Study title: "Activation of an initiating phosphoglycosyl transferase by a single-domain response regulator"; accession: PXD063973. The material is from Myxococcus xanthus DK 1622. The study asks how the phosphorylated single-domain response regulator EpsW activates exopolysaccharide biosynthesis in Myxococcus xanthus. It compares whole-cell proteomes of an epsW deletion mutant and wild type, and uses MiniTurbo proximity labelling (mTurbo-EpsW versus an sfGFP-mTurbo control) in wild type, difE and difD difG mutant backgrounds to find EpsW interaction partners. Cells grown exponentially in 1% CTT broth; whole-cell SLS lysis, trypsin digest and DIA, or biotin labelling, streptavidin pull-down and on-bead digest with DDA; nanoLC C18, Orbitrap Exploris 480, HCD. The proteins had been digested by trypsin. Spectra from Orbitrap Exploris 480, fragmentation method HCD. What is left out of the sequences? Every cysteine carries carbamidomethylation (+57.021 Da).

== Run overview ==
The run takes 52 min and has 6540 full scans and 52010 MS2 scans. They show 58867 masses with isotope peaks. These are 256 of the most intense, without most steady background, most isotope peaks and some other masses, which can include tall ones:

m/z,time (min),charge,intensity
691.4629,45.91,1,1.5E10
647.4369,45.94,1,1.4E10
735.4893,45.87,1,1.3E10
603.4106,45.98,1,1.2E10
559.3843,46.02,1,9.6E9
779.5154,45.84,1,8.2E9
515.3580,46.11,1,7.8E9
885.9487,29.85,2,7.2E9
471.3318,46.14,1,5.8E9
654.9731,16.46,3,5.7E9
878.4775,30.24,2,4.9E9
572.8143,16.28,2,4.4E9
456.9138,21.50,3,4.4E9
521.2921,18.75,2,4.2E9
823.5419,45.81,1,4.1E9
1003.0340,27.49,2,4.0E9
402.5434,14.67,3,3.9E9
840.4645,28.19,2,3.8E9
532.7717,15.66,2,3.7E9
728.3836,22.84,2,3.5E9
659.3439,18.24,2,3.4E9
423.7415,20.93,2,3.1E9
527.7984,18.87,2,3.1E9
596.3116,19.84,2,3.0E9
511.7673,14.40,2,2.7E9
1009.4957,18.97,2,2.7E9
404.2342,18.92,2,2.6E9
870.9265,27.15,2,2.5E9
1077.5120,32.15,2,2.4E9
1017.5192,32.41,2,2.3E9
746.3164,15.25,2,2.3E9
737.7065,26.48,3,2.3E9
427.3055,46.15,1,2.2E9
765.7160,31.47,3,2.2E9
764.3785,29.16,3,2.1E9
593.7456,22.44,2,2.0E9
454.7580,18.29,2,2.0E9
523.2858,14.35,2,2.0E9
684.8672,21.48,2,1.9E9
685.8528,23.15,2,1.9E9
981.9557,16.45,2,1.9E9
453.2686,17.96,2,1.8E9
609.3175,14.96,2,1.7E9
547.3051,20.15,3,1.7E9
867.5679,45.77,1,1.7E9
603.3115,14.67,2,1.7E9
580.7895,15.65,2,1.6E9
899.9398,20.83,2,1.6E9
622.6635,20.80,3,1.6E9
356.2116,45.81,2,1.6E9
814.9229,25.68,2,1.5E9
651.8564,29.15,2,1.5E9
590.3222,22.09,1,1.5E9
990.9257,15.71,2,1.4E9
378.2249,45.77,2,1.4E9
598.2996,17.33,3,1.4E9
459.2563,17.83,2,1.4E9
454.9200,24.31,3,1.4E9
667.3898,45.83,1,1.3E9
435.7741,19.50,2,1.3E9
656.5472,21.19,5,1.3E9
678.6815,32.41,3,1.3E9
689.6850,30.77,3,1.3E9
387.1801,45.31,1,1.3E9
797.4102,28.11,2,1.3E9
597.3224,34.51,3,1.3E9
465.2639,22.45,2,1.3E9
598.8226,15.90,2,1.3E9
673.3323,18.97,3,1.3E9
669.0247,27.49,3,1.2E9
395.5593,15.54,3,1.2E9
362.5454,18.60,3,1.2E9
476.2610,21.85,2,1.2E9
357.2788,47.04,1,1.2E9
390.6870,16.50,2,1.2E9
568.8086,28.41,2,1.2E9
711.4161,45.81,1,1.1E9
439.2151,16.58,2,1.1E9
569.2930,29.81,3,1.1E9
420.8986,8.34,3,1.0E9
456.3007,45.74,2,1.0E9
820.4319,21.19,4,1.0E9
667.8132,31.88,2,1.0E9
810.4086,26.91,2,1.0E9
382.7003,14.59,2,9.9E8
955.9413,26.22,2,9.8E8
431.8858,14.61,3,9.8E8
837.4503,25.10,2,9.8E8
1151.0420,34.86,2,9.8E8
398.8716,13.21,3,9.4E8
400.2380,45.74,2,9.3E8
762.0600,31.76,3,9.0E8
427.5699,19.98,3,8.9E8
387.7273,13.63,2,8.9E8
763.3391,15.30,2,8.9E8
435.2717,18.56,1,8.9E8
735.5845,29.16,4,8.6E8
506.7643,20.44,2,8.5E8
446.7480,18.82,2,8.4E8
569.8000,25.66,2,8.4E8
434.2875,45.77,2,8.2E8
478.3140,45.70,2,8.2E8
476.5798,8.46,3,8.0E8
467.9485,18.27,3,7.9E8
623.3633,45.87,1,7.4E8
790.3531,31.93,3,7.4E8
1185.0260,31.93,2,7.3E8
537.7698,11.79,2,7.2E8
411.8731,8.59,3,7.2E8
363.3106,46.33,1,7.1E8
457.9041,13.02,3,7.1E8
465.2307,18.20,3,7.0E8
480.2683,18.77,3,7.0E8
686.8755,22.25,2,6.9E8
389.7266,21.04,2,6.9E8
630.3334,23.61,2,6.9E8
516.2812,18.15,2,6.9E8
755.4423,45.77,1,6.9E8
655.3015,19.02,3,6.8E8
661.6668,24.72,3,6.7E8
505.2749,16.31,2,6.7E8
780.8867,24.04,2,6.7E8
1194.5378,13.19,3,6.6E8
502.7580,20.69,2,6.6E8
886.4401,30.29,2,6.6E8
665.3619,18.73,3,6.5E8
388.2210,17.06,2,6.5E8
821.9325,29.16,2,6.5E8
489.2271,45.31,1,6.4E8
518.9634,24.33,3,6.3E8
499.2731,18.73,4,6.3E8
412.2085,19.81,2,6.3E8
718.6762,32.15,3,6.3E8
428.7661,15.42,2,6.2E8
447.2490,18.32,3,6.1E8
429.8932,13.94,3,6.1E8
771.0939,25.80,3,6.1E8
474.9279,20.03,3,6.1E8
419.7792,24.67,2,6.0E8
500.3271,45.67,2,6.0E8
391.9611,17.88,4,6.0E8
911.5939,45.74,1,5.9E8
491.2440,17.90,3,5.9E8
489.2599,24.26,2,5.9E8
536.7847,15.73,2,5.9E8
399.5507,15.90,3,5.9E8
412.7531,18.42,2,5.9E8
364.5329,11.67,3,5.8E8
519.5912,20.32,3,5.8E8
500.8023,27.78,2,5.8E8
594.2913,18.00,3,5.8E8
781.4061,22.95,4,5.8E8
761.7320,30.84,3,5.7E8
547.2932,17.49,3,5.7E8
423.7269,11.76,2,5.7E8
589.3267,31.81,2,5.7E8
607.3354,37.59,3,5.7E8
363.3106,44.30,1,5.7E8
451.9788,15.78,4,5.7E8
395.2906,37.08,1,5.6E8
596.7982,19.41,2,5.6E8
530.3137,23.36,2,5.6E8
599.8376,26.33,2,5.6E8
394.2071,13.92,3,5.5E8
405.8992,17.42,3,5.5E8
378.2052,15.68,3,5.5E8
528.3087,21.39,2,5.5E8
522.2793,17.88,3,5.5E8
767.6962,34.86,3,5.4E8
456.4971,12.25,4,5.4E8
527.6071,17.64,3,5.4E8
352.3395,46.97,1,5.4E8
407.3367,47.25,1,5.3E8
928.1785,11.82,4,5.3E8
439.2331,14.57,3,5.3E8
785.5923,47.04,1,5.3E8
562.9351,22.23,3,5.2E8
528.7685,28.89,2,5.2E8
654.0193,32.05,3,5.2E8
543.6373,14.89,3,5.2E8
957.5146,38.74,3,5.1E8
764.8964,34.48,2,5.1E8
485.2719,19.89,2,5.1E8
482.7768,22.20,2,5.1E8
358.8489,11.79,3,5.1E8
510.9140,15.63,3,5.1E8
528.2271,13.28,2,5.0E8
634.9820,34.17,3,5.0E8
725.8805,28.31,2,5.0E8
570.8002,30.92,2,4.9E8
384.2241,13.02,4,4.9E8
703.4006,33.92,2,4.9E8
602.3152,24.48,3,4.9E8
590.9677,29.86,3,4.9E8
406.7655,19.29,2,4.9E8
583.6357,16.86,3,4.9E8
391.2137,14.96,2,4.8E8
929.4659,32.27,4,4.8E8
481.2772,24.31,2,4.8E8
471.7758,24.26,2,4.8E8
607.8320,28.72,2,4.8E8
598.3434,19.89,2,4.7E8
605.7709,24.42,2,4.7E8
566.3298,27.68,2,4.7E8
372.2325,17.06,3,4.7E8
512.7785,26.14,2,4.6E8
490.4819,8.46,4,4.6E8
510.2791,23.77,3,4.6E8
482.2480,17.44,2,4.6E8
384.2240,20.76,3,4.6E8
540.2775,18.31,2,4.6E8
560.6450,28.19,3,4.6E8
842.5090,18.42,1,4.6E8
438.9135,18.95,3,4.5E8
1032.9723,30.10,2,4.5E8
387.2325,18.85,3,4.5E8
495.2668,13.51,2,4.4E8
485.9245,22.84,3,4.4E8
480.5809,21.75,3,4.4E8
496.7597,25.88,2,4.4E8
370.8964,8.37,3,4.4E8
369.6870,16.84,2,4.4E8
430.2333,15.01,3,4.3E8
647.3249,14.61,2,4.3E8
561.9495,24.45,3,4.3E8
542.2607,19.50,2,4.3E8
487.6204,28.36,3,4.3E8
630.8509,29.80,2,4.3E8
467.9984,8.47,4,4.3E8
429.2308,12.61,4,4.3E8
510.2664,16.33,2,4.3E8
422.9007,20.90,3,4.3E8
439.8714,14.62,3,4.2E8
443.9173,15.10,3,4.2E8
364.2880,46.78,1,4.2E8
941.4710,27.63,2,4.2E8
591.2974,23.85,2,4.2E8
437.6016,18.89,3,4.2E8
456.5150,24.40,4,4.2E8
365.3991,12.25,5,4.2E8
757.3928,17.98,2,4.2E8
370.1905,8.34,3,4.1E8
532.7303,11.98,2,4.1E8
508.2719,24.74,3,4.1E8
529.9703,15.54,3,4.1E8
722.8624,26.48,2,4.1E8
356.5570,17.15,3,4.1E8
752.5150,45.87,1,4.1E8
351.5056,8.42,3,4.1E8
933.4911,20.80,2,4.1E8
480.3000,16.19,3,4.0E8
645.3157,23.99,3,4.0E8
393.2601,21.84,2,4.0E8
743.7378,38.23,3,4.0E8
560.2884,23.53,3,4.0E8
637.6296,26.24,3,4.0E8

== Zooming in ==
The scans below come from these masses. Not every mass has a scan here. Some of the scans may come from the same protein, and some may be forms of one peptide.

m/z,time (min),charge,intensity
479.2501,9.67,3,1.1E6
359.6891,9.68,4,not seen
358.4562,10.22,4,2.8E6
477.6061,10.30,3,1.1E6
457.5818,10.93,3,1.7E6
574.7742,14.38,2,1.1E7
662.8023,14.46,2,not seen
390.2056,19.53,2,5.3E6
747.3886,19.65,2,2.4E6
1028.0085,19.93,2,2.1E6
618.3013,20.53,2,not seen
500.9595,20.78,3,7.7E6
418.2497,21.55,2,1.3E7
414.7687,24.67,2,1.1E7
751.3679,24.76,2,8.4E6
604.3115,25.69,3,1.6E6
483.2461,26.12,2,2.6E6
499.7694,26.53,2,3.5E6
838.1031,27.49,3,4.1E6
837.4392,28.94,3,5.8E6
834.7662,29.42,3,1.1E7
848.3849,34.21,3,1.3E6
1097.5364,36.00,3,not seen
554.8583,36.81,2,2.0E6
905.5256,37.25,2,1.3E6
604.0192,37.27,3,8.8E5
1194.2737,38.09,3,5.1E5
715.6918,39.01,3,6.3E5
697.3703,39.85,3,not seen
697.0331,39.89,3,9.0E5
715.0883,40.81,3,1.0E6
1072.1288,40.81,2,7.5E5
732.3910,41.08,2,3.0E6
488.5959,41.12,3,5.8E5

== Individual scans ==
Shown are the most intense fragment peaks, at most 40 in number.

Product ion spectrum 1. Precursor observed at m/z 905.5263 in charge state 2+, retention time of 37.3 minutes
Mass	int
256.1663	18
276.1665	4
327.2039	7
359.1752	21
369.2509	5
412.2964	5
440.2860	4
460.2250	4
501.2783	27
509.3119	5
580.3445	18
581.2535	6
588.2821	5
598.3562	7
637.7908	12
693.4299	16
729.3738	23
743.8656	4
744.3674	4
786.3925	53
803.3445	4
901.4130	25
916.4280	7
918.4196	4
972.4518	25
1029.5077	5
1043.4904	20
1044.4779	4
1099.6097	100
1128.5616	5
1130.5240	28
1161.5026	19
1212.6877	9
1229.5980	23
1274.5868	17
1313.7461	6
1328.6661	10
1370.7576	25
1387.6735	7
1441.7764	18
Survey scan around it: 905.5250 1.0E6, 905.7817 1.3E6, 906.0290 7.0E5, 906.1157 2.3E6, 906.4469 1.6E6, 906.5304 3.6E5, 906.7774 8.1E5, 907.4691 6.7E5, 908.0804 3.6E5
Best hit: ALALAGTIPAAEALALTSR - good
Peak assignments: b3+ 256.1663, b4+ 369.2509, b5+ 440.2860, b7-H2O+ 580.3445, b7+ 598.3562, b8-H2O+ 693.4299, y11+ 1099.6097, y12+ 1212.6877, y13+ 1313.7461, y14+ 1370.7576, y15+ 1441.7764

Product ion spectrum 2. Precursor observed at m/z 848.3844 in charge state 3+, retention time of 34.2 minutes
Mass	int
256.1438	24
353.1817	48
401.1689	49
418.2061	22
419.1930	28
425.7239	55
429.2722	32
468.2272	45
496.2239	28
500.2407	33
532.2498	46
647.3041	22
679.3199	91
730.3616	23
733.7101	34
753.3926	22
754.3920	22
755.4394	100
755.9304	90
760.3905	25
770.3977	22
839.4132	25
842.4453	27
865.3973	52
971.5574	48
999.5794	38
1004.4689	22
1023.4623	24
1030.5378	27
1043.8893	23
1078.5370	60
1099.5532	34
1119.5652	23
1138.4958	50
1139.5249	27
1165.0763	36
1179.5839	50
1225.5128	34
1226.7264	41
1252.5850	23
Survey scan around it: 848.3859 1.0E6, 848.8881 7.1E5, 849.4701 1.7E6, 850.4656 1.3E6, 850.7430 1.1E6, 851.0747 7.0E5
Best hit: VGDEVFIEDLNSSN[+0.9840]GTWFNNER - good
Peak assignments: b4+ 401.1689, y3+ 418.2061, b5+ 500.2407, y4+ 532.2498, b6+ 647.3041, y5+ 679.3199, b7+ 760.3905, y6+ 865.3973, b9+ 1004.4689, y8+ 1023.4623, y9+ 1138.4958

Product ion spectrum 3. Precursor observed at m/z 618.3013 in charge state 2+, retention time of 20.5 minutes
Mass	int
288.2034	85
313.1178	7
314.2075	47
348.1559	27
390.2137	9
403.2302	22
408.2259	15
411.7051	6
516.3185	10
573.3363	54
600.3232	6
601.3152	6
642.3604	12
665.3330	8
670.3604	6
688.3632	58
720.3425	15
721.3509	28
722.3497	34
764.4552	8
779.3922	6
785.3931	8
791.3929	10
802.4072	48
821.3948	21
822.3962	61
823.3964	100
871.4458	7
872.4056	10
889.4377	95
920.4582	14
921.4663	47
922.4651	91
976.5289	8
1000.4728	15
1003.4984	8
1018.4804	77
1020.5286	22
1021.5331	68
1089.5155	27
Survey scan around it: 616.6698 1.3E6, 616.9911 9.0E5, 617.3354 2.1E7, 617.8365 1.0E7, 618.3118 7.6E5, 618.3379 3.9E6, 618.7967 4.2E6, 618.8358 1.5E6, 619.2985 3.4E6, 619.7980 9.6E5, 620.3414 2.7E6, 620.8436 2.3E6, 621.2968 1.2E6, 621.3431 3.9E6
Best hit: FAESNNGLDLR - firm
Peak assignments: y2+ 288.2034, b3+ 348.1559, y3+ 403.2302, y4+ 516.3185, y5+ 573.3363, y9-NH3+ 1000.4728

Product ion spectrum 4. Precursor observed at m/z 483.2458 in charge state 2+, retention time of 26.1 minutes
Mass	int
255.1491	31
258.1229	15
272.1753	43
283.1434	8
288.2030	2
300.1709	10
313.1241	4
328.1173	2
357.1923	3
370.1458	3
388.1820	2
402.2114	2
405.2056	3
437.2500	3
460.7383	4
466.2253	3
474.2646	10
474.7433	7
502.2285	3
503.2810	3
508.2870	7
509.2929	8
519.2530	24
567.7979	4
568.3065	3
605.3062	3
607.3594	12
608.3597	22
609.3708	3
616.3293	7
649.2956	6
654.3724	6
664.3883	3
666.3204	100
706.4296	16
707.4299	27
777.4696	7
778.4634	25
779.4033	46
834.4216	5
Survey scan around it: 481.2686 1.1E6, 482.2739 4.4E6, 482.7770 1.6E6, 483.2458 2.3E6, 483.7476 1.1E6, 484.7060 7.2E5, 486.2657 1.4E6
Best hit: WLFNTER - firm
Peak assignments: a2+ 272.1753, b2+ 300.1709, y3-NH3+ 388.1820, y3+ 405.2056, y4-NH3+ 502.2285, y4+ 519.2530, y5-NH3+ 649.2956, y5+ 666.3204, y6+ 779.4033
Further peaks fit a co-eluting peptide: WAVVAYVR, charge 2, m/z 482.27; its peaks: b2+ 258.1229, b3+ 357.1923, y3+ 437.2500, y4+ 508.2870, y5+ 607.3594, y6+ 706.4296

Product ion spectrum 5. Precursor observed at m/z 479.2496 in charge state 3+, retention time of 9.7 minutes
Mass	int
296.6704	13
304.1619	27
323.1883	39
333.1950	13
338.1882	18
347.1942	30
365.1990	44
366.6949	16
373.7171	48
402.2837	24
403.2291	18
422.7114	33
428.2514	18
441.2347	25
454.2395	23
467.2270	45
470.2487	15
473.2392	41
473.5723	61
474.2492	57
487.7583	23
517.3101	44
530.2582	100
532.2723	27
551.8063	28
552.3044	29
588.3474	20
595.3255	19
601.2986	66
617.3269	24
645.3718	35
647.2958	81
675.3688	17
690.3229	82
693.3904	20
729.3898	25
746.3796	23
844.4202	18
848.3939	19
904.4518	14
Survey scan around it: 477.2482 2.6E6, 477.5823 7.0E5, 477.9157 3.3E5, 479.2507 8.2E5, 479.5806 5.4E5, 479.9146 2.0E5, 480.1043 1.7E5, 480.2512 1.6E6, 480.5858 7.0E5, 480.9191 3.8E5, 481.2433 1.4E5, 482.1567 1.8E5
Best hit: SFRPSDTGADKVR - good
Peak assignments: y6++ 323.1883, y7-NH3++ 365.1990, y7++ 373.7171, y3+ 402.2837, y8-NH3++ 422.7114, b4-H2O+ 470.2487, prec-NH3+++ 473.5723, y4+ 517.3101, y5+ 588.3474, y6+ 645.3718, b6+ 690.3229, y7-NH3+ 729.3898, y8-NH3+ 844.4202, b8+ 848.3939

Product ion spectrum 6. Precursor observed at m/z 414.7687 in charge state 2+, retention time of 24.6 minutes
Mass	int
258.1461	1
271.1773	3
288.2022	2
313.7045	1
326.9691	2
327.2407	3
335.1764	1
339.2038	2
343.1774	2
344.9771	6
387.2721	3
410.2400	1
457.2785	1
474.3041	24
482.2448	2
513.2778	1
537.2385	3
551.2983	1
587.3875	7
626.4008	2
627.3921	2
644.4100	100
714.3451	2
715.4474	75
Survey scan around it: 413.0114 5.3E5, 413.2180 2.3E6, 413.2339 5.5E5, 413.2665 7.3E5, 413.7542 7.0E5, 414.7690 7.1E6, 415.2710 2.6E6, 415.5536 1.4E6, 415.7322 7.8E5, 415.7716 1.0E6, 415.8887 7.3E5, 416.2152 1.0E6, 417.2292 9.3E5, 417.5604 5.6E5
Best hit: IAGLSVLR - firm
Peak assignments: int. GLS 258.1461, y2-NH3+ 271.1773, y2+ 288.2022, y6-H2O++ 313.7045, y3+ 387.2721, y4-NH3+ 457.2785, y4+ 474.3041, y5+ 587.3875, y6-H2O+ 626.4008, y6+ 644.4100, y7+ 715.4474

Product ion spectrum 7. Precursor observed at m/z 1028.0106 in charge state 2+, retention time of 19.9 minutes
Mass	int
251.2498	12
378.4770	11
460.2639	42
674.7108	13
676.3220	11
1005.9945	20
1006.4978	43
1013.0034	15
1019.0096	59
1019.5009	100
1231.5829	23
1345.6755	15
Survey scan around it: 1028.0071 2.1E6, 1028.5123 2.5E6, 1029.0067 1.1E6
Best hit: unknown

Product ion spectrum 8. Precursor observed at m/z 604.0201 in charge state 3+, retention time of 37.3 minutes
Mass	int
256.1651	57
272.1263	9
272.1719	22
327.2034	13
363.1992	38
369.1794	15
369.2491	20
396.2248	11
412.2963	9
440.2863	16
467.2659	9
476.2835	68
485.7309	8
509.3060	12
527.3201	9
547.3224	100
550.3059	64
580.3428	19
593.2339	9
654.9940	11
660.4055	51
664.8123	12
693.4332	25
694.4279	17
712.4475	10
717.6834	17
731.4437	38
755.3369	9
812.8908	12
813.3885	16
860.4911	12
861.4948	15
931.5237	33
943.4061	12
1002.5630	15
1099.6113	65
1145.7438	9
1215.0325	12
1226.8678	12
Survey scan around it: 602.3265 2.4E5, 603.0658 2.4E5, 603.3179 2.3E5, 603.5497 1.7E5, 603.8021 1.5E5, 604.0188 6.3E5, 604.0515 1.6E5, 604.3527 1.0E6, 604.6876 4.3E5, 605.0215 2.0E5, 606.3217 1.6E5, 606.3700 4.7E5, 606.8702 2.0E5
The same neutral mass as scan 1, at another charge and at about the same time. Recurring here: scan 1's b3+, b4+, b5+ and y11+.
Best hit: ALALAGTIPAAEALALTSR - firm
Peak assignments: b3+ 256.1651, int. AAE 272.1263, y3+ 363.1992, int. PAAE 369.1794, b4+ 369.2491, b5+ 440.2863, y4+ 476.2835, y5+ 547.3224, y11++ 550.3059, b7-H2O+ 580.3428, y6+ 660.4055, b8-H2O+ 693.4332, y7+ 731.4437, y8+ 860.4911, y18-NH3++ 861.4948, y9+ 931.5237, y10+ 1002.5630, y11+ 1099.6113

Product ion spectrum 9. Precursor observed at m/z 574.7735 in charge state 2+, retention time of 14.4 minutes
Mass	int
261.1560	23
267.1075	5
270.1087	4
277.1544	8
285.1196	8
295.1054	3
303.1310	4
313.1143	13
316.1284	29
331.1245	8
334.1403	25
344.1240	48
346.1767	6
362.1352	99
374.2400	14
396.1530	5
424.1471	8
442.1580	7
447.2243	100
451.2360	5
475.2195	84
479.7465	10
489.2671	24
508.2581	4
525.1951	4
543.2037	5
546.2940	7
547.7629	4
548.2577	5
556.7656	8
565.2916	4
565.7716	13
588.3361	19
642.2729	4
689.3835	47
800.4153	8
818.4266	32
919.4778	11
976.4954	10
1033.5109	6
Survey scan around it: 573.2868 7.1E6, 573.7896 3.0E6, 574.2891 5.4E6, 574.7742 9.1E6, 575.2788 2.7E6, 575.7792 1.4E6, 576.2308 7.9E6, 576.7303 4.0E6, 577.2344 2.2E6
Best hit: no reliable match

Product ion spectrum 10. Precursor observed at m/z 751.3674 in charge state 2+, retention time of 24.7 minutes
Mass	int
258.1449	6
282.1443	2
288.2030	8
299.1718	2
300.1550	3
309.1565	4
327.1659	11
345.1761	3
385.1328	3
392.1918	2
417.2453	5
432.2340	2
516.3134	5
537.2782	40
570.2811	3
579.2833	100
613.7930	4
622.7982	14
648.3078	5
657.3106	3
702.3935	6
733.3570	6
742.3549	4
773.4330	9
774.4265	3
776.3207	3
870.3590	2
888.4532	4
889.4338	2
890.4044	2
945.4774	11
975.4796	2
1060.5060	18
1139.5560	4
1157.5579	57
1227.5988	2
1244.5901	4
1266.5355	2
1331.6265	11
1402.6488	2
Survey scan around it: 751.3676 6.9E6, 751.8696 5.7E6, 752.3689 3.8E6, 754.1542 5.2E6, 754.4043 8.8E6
Best hit: VASSPN[+0.9840]GDAWVEIR - firm
Peak assignments: b3+ 258.1449, y2+ 288.2030, b4-H2O+ 327.1659, b4+ 345.1761, int. PN[+0.9840]GD 385.1328, y3+ 417.2453, y4+ 516.3134, y10-H2O++ 570.2811, y10++ 579.2833, y11-H2O++ 613.7930, y11++ 622.7982, y12-H2O++ 657.3106, y5+ 702.3935, prec-H2O++ 742.3549, y6+ 773.4330, y7+ 888.4532, y8+ 945.4774, y9+ 1060.5060, y10-H2O+ 1139.5560, y10+ 1157.5579, y11+ 1244.5901, y12+ 1331.6265, y13+ 1402.6488

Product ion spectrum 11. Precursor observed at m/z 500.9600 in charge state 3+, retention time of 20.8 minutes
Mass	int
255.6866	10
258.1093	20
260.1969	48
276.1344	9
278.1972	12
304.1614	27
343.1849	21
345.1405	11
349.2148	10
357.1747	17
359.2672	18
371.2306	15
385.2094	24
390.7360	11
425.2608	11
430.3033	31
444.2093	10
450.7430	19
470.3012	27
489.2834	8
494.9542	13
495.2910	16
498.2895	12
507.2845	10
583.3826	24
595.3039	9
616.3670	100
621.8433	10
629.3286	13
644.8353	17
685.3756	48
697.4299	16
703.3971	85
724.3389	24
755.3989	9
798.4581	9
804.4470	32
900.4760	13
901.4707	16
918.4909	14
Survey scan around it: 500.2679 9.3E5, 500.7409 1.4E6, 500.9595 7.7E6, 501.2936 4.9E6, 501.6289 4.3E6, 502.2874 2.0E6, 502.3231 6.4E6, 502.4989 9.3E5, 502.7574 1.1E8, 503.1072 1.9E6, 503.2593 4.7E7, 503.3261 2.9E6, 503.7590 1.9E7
Best hit: LKEVLNTSDAAVLK - firm
Peak assignments: int. DAA 258.1093, y2+ 260.1969, int. SDAA 345.1405, b6++ 349.2148, int. DAAV 357.1747, y3+ 359.2672, b3+ 371.2306, b7-H2O++ 390.7360, y4+ 430.3033, y9-H2O++ 450.7430, b4+ 470.3012, prec-H2O+++ 494.9542, prec-NH3+++ 495.2910, y10-H2O++ 507.2845, b5+ 583.3826, y6+ 616.3670, y12-NH3++ 621.8433, b6+ 697.4299, y7+ 703.3971, y8+ 804.4470, y9-H2O+ 900.4760, y9-NH3+ 901.4707, y9+ 918.4909

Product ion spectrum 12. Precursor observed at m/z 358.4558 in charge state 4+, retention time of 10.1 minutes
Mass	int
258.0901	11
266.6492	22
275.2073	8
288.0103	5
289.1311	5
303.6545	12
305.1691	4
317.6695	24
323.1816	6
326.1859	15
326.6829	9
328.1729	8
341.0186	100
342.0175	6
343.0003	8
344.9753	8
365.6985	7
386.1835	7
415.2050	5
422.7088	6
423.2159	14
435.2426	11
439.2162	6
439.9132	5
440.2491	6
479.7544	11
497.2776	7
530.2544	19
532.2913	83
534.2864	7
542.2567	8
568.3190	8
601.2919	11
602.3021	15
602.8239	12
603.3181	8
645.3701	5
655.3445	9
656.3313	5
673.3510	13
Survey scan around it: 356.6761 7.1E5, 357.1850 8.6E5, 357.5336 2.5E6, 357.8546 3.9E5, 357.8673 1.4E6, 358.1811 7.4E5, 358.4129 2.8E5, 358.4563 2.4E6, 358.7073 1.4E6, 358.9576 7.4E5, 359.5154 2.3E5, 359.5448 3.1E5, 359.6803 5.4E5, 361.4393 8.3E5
Best hit: IIDKNTTIPCKK - firm
Peak assignments: y4++ 266.6492, y2+ 275.2073, int. PCK 386.1835, y3+ 435.2426, y11+++ 439.9132, y11+++ iso1 440.2491, y4+ 532.2913, y10++ 602.8239, y5+ 645.3701

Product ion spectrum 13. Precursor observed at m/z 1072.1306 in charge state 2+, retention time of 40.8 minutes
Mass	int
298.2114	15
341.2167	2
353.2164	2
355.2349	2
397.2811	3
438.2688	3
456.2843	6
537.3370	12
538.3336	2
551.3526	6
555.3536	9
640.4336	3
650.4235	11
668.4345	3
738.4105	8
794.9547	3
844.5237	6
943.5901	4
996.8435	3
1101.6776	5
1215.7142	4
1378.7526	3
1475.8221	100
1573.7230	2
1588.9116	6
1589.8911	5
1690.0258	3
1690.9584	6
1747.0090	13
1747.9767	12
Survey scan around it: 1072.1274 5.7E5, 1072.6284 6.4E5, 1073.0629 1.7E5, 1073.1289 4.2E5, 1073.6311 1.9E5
Best hit: AILVGTLPYNSAVLTQTLLR - good
Peak assignments: b3+ 298.2114, b4+ 397.2811, int. QTLL 456.2843, b6-H2O+ 537.3370, b6+ 555.3536, b7-H2O+ 650.4235, b7+ 668.4345, y13++ 738.4105, y14++ 794.9547, y7+ 844.5237, y8+ 943.5901, y10+ 1101.6776, y11+ 1215.7142, y12+ 1378.7526, y13+ 1475.8221, y14+ 1588.9116, y16+ 1747.0090

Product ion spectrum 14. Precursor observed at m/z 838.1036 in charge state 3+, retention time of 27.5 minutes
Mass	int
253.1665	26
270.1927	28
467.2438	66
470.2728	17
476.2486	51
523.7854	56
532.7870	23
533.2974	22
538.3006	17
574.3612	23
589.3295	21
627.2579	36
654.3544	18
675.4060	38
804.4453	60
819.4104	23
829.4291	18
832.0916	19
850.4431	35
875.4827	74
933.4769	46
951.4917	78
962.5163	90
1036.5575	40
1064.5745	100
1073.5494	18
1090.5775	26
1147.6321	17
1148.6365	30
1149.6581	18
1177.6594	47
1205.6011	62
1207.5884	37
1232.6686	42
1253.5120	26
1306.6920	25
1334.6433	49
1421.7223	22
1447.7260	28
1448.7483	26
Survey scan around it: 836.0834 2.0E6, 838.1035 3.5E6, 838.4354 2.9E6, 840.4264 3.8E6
Best hit: IRPPDEAATILEDQSAETTNIVK at M+1 - firm
Peak assignments: b2-NH3+ 253.1665, b2+ 270.1927, b9-H2O++ 467.2438, b9++ 476.2486, b10-H2O++ 523.7854, b10++ 532.7870, y5+ 574.3612, b11++ 589.3295, y6+ 675.4060, y7+ 804.4453, prec-NH3+++ 832.0916, b8+ 850.4431, y8+ 875.4827, b9-H2O+ 933.4769, b9+ 951.4917, y9+ 962.5163, b10+ 1064.5745, y10-NH3+ 1073.5494, y10+ 1090.5775, a11+ 1149.6581, b11+ 1177.6594, y11+ 1205.6011, b12+ 1306.6920, y12+ 1334.6433, b13+ 1421.7223, y13+ 1447.7260

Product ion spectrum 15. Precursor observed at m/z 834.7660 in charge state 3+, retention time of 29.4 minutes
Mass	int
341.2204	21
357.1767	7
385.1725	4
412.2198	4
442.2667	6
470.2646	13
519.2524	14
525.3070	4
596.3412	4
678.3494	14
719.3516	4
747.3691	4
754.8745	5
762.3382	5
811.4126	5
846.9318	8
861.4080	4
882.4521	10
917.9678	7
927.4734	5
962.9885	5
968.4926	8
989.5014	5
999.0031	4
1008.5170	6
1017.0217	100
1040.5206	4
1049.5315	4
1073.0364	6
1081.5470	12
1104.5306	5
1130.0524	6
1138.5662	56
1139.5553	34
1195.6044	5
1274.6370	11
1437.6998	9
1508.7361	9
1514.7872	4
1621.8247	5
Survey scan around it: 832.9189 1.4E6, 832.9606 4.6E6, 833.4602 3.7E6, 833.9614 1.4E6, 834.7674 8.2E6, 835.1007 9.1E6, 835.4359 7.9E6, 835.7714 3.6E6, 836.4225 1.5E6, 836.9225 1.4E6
Best hit: IINEPTAAALAYGLDKVQDGGTER - firm
Peak assignments: b3+ 341.2204, int. INE 357.1767, int. PTAAA 412.2198, a4+ 442.2667, b4+ 470.2646, y5+ 519.2524, int. PTAAAL 525.3070, y13++ 719.3516, y14++ 754.8745, y7+ 762.3382, y15++ 811.4126, y16++ 846.9318, y8+ 861.4080, y17++ 882.4521, y18++ 917.9678, y19++ 968.4926, y9+ 989.5014, y20-NH3++ 1008.5170, y20++ 1017.0217, y21-NH3++ 1073.0364, y21++ 1081.5470, y10+ 1104.5306, y22-NH3++ 1130.0524, y22++ 1138.5662, y12+ 1274.6370, y13+ 1437.6998, y14+ 1508.7361, y15+ 1621.8247

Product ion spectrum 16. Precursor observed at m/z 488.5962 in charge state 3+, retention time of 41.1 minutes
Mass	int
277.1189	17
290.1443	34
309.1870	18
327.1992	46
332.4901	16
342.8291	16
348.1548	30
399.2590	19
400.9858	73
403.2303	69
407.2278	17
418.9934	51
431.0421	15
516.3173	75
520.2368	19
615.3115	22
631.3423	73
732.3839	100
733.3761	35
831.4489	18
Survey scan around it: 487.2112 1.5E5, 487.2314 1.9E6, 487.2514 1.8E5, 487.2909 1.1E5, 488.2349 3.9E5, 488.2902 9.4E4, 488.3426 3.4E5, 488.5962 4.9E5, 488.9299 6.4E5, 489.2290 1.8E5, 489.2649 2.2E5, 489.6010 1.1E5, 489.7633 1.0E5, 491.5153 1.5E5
Best hit: ATFEALVTDLIDR - firm
Peak assignments: int. FE 277.1189, y2+ 290.1443, int. FEA 348.1548, y3+ 403.2303, y7-H2O++ 407.2278, y4+ 516.3173, b5+ 520.2368, b6-H2O+ 615.3115, y5+ 631.3423, b7+ 732.3839, y7+ 831.4489

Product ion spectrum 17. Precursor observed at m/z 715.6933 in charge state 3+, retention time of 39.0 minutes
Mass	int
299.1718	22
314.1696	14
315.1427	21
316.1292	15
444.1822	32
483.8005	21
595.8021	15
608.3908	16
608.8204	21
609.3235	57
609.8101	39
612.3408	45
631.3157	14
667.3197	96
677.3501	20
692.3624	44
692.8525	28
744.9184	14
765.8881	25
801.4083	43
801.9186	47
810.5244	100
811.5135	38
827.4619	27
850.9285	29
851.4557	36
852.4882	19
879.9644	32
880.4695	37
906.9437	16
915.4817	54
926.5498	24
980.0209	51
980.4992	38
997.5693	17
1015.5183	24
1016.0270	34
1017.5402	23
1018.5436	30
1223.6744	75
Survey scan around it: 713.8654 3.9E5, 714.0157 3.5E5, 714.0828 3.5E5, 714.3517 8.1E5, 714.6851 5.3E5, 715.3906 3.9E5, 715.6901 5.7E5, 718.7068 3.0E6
Best hit: AGWEVAFCPEAVITHLTSR at M+1 - firm
Peak assignments: b3+ 315.1427, b4+ 444.1822, y11++ 612.3408, y12++ 692.3624, y13++ 765.8881, y14++ 801.4083, y7+ 827.4619, y15++ 850.9285, y16-NH3++ 906.9437, y16++ 915.4817, y8+ 926.5498, y9+ 997.5693, y11+ 1223.6744

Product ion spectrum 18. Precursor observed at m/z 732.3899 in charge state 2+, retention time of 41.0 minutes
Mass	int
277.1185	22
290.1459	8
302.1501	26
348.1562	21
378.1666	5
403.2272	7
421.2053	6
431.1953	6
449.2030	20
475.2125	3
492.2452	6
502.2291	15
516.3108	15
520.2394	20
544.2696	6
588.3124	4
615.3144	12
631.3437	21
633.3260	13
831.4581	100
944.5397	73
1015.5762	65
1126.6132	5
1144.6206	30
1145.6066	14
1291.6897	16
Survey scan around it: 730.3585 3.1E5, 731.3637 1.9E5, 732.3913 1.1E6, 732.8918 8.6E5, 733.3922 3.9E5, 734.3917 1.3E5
Same neutral mass as scan 16, at another charge and at about the same time. The peaks in common include scan 16's b5+, y2+, y3+, y4+, y5+ and y7+.
Best hit: ATFEALVTDLIDR - firm
Peak assignments: int. FE 277.1185, y2+ 290.1459, b3-H2O+ 302.1501, int. FEA 348.1562, int. TFE 378.1666, y3+ 403.2272, a4+ 421.2053, b4-H2O+ 431.1953, b4+ 449.2030, a5+ 492.2452, b5-H2O+ 502.2291, y4+ 516.3108, b5+ 520.2394, b6-H2O+ 615.3144, y5+ 631.3437, b6+ 633.3260, y7+ 831.4581, y8+ 944.5397, y9+ 1015.5762, y10-H2O+ 1126.6132, y10+ 1144.6206, y11+ 1291.6897

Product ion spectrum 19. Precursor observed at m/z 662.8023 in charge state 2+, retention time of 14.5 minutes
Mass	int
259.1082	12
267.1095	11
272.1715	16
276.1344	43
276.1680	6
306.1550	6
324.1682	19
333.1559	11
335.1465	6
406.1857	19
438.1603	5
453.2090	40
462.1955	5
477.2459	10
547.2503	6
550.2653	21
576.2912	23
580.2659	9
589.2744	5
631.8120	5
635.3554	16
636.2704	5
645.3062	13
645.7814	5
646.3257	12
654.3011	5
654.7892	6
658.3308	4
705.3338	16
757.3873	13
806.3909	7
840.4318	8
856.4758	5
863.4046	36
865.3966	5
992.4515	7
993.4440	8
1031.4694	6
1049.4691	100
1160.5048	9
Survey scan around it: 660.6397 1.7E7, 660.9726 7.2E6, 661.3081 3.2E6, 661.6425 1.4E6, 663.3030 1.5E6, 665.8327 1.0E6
Best hit: FQGEGTEGIACR - firm
Peak assignments: b2-NH3+ 259.1082, b2+ 276.1344, b3+ 333.1559, y2+ 335.1465, y3+ 406.1857, b4+ 462.1955, y5+ 576.2912, y11-H2O++ 580.2659, y11++ 589.2744, y6+ 705.3338, y7+ 806.3909, y8+ 863.4046, y9+ 992.4515, y10-H2O+ 1031.4694, y10+ 1049.4691, y11-NH3+ 1160.5048

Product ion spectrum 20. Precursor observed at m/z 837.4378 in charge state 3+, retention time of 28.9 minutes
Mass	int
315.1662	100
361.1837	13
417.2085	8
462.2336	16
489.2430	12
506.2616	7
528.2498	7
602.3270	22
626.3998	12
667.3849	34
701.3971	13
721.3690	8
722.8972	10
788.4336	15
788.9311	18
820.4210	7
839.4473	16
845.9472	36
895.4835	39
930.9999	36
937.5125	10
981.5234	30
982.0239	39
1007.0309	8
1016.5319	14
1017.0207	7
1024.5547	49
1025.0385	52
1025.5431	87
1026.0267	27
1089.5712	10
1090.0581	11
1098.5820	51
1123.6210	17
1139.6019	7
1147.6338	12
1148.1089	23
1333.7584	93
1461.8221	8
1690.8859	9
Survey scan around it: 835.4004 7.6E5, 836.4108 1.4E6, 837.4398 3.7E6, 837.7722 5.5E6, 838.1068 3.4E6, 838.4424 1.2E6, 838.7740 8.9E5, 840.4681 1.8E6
Best hit: SQVFSTAVDNQPLVSVHVLQGER - firm
Peak assignments: b3+ 315.1662, y3+ 361.1837, b4+ 462.2336, y4+ 489.2430, y5+ 602.3270, y12++ 667.3849, y6+ 701.3971, y13-NH3++ 722.8972, y14++ 788.4336, y14++ iso1 788.9311, b8+ 820.4210, y15++ 845.9472, y16++ 895.4835, y17++ 930.9999, y18++ 981.5234, y18++ iso1 982.0239, y19-NH3++ 1016.5319, y9+ 1024.5547, y19++ 1025.0385, y19++ iso1 1025.5431, y20-H2O++ 1089.5712, y20-NH3++ 1090.0581, y20++ 1098.5820, y10+ 1123.6210, y21-NH3++ 1139.6019, y21++ 1148.1089, y12+ 1333.7584, y13+ 1461.8221, y15+ 1690.8859

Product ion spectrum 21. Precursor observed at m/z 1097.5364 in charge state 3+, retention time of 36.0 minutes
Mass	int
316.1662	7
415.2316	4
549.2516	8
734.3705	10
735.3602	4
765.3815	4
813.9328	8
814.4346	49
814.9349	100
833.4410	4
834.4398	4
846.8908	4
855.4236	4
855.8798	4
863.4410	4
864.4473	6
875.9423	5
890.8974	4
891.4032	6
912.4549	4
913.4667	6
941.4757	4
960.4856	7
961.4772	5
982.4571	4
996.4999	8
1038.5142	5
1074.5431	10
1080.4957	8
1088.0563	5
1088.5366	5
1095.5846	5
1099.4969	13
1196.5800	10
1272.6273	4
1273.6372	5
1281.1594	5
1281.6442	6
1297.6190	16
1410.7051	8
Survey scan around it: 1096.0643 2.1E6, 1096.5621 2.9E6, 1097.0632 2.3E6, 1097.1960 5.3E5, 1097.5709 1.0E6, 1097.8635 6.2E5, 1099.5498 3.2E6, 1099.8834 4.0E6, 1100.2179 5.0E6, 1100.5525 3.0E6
Best hit: MKQTAEDYLGEQVSEAVITVPAYFNDSQR at M+1 - fair
Peak assignments: y9++ 549.2516, b15-NH3++ 846.8908, y15++ 855.4236, b16++ 890.8974, b16++ iso1 891.4032, y8-H2O+ 982.4571, b19-H2O++ 1038.5142, b9+ 1080.4957, b20-H2O++ 1088.0563, b20-NH3++ 1088.5366, y10+ 1196.5800, y11+ 1297.6190, y12+ 1410.7051

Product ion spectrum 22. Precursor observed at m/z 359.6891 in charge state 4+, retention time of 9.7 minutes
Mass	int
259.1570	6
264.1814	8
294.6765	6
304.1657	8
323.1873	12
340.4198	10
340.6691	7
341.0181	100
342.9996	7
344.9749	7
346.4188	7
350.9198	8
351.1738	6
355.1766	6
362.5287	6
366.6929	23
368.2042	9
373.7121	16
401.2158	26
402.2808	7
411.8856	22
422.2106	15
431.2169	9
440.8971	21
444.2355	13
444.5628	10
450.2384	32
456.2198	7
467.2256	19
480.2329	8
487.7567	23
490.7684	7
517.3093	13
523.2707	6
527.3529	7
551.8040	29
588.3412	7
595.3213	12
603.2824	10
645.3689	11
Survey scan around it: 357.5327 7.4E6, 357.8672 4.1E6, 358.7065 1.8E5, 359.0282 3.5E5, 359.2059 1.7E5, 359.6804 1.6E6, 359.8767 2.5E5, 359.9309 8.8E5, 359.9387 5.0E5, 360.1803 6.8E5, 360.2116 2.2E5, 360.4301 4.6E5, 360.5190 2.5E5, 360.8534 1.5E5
The same neutral mass as scan 5, in a different charge state and at about the same time. Recurring here: that scan's y3+, y4+, y5+, y6+, y6++ and y7++.
Best hit: SFRPSDTGADKVR - firm
Peak assignments: y4++ 259.1570, y5++ 294.6765, y6++ 323.1873, y7++ 373.7121, y11+++ 401.2158, y3+ 402.2808, y8++ 431.2169, y12+++ 450.2384, int. RPSD 456.2198, y4+ 517.3093, y10++ 523.2707, y5+ 588.3412, y6+ 645.3689

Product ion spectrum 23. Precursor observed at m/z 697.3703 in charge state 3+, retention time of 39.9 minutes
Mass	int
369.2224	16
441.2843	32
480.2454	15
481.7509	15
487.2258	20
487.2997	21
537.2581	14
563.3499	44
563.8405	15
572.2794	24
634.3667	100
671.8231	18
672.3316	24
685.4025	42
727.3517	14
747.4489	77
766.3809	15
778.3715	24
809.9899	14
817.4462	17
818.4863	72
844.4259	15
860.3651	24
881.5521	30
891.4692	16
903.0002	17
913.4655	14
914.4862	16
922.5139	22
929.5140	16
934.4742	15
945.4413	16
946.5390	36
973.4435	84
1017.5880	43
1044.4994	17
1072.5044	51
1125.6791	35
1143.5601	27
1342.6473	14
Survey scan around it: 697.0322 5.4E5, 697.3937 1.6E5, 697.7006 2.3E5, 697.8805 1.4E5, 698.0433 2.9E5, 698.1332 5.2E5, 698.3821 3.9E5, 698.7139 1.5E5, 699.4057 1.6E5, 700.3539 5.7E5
Best hit: DMGVDRDALVAQALFQLAR at M+1 - good
Peak assignments: b9++ 487.2258, y4+ 487.2997, b11++ 572.2794, y5+ 634.3667, b13++ 671.8231, y6+ 747.4489, y7+ 818.4863, b8+ 860.3651, b17-H2O++ 913.4655, y8-NH3+ 929.5140, y8+ 946.5390, b9+ 973.4435, y9+ 1017.5880, b10+ 1072.5044, b11+ 1143.5601, b13+ 1342.6473

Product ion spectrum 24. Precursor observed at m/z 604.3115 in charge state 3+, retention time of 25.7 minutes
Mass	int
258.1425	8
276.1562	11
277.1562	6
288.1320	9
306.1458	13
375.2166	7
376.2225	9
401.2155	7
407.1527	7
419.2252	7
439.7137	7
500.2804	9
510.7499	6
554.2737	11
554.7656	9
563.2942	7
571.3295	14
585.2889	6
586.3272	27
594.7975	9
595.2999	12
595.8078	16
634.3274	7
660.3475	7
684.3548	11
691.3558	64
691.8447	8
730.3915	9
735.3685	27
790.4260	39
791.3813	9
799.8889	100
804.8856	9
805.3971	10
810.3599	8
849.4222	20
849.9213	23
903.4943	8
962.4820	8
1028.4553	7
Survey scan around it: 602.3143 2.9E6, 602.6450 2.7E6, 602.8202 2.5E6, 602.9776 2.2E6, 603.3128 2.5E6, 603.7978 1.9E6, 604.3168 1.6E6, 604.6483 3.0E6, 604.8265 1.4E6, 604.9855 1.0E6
Best hit: IVESWRPAWDAPVER - firm
Peak assignments: y5-H2O++ 277.1562, y4+ 500.2804, b9++ 563.2942, y11++ 691.8447, y12++ 735.3685, y13-NH3++ 791.3813, y13++ 799.8889, y14++ 849.4222, y14++ iso1 849.9213

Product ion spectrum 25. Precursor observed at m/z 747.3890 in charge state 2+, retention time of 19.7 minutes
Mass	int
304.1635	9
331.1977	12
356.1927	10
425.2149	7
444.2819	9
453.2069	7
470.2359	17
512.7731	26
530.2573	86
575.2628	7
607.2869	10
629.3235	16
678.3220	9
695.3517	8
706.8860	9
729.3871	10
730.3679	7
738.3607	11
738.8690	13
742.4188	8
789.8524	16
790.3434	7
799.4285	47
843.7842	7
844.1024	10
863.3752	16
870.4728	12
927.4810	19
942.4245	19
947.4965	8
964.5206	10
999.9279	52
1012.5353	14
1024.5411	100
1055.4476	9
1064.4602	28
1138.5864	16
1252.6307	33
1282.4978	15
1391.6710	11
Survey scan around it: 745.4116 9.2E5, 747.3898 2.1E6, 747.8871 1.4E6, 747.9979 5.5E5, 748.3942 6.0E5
Best hit: LQNNPGAGLVPEER - firm
Peak assignments: y2+ 304.1635, b3+ 356.1927, b4-NH3+ 453.2069, b4+ 470.2359, y10++ 512.7731, y4+ 530.2573, b6-NH3+ 607.2869, y5+ 629.3235, b7-NH3+ 678.3220, b7+ 695.3517, prec-NH3++ 738.8690, y6+ 742.4188, y7+ 799.4285, y8+ 870.4728, y9+ 927.4810, b10-NH3+ 947.4965, b10+ 964.5206, y10+ 1024.5411, y11+ 1138.5864, y12+ 1252.6307

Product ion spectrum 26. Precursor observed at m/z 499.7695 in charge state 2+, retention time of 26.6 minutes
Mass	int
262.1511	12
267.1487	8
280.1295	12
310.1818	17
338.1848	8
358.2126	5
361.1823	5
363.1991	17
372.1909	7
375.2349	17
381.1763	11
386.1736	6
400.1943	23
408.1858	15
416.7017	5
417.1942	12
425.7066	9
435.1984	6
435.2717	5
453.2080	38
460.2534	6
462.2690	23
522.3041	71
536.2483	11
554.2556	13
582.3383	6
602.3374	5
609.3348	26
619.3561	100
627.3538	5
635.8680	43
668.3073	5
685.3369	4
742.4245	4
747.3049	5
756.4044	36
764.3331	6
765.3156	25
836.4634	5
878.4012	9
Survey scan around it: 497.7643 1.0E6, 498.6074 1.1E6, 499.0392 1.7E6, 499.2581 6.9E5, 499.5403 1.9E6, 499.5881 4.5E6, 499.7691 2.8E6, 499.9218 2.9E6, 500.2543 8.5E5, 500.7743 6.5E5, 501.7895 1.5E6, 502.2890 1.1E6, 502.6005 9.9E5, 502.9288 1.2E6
Best hit: unidentified

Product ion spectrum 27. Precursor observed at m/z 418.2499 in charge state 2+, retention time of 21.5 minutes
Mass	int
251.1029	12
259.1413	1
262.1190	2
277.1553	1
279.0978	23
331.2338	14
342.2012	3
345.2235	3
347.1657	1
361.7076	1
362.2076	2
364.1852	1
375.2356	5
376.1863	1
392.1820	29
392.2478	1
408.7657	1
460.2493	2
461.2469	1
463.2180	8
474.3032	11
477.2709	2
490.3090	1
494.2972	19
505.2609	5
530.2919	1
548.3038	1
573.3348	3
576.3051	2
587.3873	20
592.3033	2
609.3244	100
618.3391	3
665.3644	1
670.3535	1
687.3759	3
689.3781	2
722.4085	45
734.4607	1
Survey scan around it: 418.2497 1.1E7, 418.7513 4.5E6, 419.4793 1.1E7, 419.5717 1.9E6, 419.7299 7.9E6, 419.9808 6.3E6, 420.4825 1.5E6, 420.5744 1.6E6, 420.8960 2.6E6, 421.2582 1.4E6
Best hit: LIDYLAK - firm
Peak assignments: int. DY-CO 251.1029, int. YL 277.1553, int. DY 279.0978, y3+ 331.2338, b3+ 342.2012, y6++ 361.7076, int. IDY 392.1820, int. DYLA 463.2180, y4-NH3+ 477.2709, y4+ 494.2972, b4+ 505.2609, y5-NH3+ 592.3033, y5+ 609.3244, y6+ 722.4085
Further peaks fit a co-eluting peptide: FNLDVAR, charge 2, m/z 417.73; its peaks: b2+ 262.1190, y3+ 345.2235, y4+ 460.2493, y5+ 573.3348, y6+ 687.3759

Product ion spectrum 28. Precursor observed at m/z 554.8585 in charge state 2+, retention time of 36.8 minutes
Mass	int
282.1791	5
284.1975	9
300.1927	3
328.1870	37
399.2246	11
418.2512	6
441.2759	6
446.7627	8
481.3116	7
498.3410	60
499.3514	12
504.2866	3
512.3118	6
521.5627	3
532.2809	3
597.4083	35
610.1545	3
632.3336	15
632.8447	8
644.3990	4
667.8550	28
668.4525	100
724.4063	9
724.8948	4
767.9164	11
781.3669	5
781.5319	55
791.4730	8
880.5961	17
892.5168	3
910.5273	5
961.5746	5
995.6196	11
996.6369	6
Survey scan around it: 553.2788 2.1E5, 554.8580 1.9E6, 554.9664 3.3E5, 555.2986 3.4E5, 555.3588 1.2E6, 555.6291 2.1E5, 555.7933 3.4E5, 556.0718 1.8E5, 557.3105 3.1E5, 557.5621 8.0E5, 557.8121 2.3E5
Best hit: LDVLAVPLLR - firm
Peak assignments: int. VLA 284.1975, a3+ 300.1927, b3+ 328.1870, int. DVLA 399.2246, b4+ 441.2759, y4-NH3+ 481.3116, y4+ 498.3410, b5+ 512.3118, y5+ 597.4083, y6+ 668.4525, y7+ 781.5319, y8+ 880.5961, y9+ 995.6196

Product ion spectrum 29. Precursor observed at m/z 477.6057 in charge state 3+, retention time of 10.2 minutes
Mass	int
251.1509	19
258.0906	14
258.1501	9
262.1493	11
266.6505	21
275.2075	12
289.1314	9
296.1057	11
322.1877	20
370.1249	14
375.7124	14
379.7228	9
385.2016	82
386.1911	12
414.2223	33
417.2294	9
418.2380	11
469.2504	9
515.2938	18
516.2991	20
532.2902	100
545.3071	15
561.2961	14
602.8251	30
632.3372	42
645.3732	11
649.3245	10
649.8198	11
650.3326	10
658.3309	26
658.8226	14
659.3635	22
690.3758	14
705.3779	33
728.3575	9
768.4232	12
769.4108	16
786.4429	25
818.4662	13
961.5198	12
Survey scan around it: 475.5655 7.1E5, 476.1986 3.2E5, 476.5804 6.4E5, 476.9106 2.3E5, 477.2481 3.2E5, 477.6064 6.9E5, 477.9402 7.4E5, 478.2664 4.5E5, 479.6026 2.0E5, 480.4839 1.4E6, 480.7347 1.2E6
Same neutral mass as scan 12, at another charge and at about the same time. Shared peaks include that scan's y2+, y4+, y4++, y5+ and y10++.
Best hit: IIDKNTTIPCKK - firm
Peak assignments: int. PC 258.0906, y4++ 266.6505, y2+ 275.2075, int. CK 289.1314, b7-NH3++ 385.2016, y3-H2O+ 417.2294, y4+ 532.2902, y9++ 545.3071, y10++ 602.8251, y5+ 645.3732, y11++ 659.3635, b7-H2O+ 768.4232, b7-NH3+ 769.4108, b7+ 786.4429, y8+ 961.5198

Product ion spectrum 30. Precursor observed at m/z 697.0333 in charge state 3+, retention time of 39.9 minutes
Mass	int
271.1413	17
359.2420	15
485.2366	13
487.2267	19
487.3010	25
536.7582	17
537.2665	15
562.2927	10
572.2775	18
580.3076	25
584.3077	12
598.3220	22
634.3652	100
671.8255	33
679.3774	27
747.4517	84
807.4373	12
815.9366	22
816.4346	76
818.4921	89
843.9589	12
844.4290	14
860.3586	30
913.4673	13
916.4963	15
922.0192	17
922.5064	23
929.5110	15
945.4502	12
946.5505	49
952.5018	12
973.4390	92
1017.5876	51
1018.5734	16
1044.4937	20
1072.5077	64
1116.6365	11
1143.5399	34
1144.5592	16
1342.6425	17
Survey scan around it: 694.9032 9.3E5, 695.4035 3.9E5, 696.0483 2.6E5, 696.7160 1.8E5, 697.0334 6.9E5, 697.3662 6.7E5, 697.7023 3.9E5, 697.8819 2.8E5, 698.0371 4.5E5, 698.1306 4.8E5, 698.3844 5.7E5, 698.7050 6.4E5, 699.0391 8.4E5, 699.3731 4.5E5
Best hit: DMGVDRDALVAQALFQLAR - firm
Peak assignments: int. AQA 271.1413, y3+ 359.2420, b9++ 487.2267, y4+ 487.3010, b10++ 536.7582, b11++ 572.2775, y5+ 634.3652, b13++ 671.8255, y6+ 747.4517, y7+ 818.4921, y15++ 843.9589, b8+ 860.3586, b17-H2O++ 913.4673, y17++ 922.0192, y8-NH3+ 929.5110, a9+ 945.4502, y8+ 946.5505, b9+ 973.4390, y9+ 1017.5876, b10+ 1072.5077, y10+ 1116.6365, b11+ 1143.5399, b13+ 1342.6425

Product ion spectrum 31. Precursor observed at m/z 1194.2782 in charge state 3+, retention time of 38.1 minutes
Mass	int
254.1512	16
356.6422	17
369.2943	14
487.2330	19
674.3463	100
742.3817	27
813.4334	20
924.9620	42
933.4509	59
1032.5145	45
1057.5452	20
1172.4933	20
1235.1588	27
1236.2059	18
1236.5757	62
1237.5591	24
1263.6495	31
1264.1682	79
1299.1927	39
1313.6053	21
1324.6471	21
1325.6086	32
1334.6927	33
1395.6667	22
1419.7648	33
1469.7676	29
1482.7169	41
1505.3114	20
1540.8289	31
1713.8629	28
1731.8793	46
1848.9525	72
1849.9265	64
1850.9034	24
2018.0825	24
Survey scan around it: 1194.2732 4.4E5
Best hit: ADVPSDGAWHTVPVLSVPVGLSAEYVCVPSVESR at M+1 - tentative
Peak assignments: int. PVG 254.1512, y6+ 674.3463, y17++ 924.9620, y8+ 933.4509, y9+ 1032.5145, b12+ 1236.5757, y24-H2O++ 1263.6495, y24-NH3++ 1264.1682, y11+ 1324.6471, y12+ 1395.6667, y27++ 1469.7676, y13+ 1482.7169, b17-H2O+ 1713.8629, b17+ 1731.8793, y17+ 1848.9525

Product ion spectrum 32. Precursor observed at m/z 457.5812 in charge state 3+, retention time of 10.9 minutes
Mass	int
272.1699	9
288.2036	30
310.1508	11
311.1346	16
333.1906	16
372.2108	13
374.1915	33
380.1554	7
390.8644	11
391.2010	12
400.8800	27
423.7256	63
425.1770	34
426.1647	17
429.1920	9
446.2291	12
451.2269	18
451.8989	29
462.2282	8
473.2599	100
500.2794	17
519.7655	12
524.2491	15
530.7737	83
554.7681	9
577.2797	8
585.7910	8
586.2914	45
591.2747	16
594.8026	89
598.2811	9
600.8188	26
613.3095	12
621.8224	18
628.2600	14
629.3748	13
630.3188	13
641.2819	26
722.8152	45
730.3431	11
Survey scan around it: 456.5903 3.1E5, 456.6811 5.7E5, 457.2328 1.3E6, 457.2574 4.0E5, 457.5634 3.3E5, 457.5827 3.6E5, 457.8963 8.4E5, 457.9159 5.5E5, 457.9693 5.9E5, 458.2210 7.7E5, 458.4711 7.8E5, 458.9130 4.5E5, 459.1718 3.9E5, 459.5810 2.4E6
Best hit: KGFSANHNQVLR - good
Peak assignments: y2+ 288.2036, b3+ 333.1906, y11-NH3++ 613.3095, y11++ 621.8224, y5+ 629.3748

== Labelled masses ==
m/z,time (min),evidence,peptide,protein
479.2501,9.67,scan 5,SFRPSDTGADKVR,"Glycosyl transferase, group 2 family protein (Q1DDH6)"
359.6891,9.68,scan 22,SFRPSDTGADKVR,"Glycosyl transferase, group 2 family protein (Q1DDH6)"
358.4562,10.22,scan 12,IIDKNTTIPCKK,dnaK
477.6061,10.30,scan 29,IIDKNTTIPCKK,dnaK
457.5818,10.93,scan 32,KGFSANHNQVLR,"Glycosyl transferase, group 2 family protein (Q1DDH6)"
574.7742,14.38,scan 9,unassigned,-
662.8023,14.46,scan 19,FQGEGTEGIACR,"Peptidase homolog, M20 family (Q1DFN7)"
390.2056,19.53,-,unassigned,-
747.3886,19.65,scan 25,LQNNPGAGLVPEER,"Peptidase homolog, M20 family (Q1DFN7)"
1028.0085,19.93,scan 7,unassigned,-
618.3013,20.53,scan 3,FAESNNGLDLR,dnaK
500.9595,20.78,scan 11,LKEVLNTSDAAVLK,dnaK
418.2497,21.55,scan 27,LIDYLAK,dnaK
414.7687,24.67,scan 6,IAGLSVLR,dnaK
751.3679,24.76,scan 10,VASSPN[+0.9840]GDAWVEIR,dnaK
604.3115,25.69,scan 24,IVESWRPAWDAPVER,Aminopeptidase (Q1CWF2)
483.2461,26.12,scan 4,WLFNTER,"Glycosyl transferase, group 2 family protein (Q1DDH6)"
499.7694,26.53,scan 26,unassigned,-
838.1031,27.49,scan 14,IRPPDEAATILEDQSAETTNIVK at M+1,FHA domain protein (Q1DA45)
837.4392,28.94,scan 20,SQVFSTAVDNQPLVSVHVLQGER,dnaK
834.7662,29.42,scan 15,IINEPTAAALAYGLDKVQDGGTER,dnaK
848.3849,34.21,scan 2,VGDEVFIEDLNSSN[+0.9840]GTWFNNER,FHA domain protein (Q1DA45)
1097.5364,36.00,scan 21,MKQTAEDYLGEQVSEAVITVPAYFNDSQR at M+1 (uncertain),"dnaK, if the peptide is right"
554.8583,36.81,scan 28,LDVLAVPLLR,Aminopeptidase (Q1CWF2)
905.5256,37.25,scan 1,ALALAGTIPAAEALALTSR,Aminopeptidase (Q1CWF2)
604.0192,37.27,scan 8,ALALAGTIPAAEALALTSR,Aminopeptidase (Q1CWF2)
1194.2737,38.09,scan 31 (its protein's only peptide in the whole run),ADVPSDGAWHTVPVLSVPVGLSAEYVCVPSVESR at M+1 (uncertain),"Aspartate ammonia-lyase (Q1D6X5), if the peptide is right (rests on one peptide)"
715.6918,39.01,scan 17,AGWEVAFCPEAVITHLTSR at M+1,"Glycosyl transferase, group 2 family protein (Q1DDH6)"
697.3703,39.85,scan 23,DMGVDRDALVAQALFQLAR at M+1,FHA domain protein (Q1DA45)
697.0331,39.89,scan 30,DMGVDRDALVAQALFQLAR,FHA domain protein (Q1DA45)
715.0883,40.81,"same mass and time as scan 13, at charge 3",AILVGTLPYNSAVLTQTLLR,"Glycosyl transferase, group 2 family protein (Q1DDH6)"
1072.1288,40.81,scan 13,AILVGTLPYNSAVLTQTLLR,"Glycosyl transferase, group 2 family protein (Q1DDH6)"
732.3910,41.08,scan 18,ATFEALVTDLIDR,dnaK
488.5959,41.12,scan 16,ATFEALVTDLIDR,dnaK

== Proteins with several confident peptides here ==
- Scans 1, 8, 24 and 28: 3 peptides of Aminopeptidase (MXAN_7158, Q1CWF2). These scans cover residues 296-305, 375-389 and 612-630 of its 917 residues.
- Scans 2, 14, 23 and 30: 3 peptides of FHA domain protein (MXAN_2257, Q1DA45). These scans cover residues 24-42, 351-373 and 424-445 of its 473 residues.
- Scans 3, 6, 10, 11, 12, 15, 16, 18, 20, 27 and 29: 9 peptides of Chaperone protein DnaK (dnaK, P95334). These scans cover residues 93-106, 160-191, 234-240, 242-252, 302-314, 410-444 and 571-584 of its 607 residues. Scan 21 may belong here too.
- Scans 4, 5, 13, 17, 22 and 32: 5 peptides of Glycosyl transferase, group 2 family protein (MXAN_1036, Q1DDH6). These scans cover residues 61-79, 214-245 and 270-289 of its 316 residues.
- Scans 19 and 25: 2 peptides of Peptidase homolog, M20 family (MXAN_0255, Q1DFN7). These scans cover residues 25-38 and 340-351 of its 431 residues.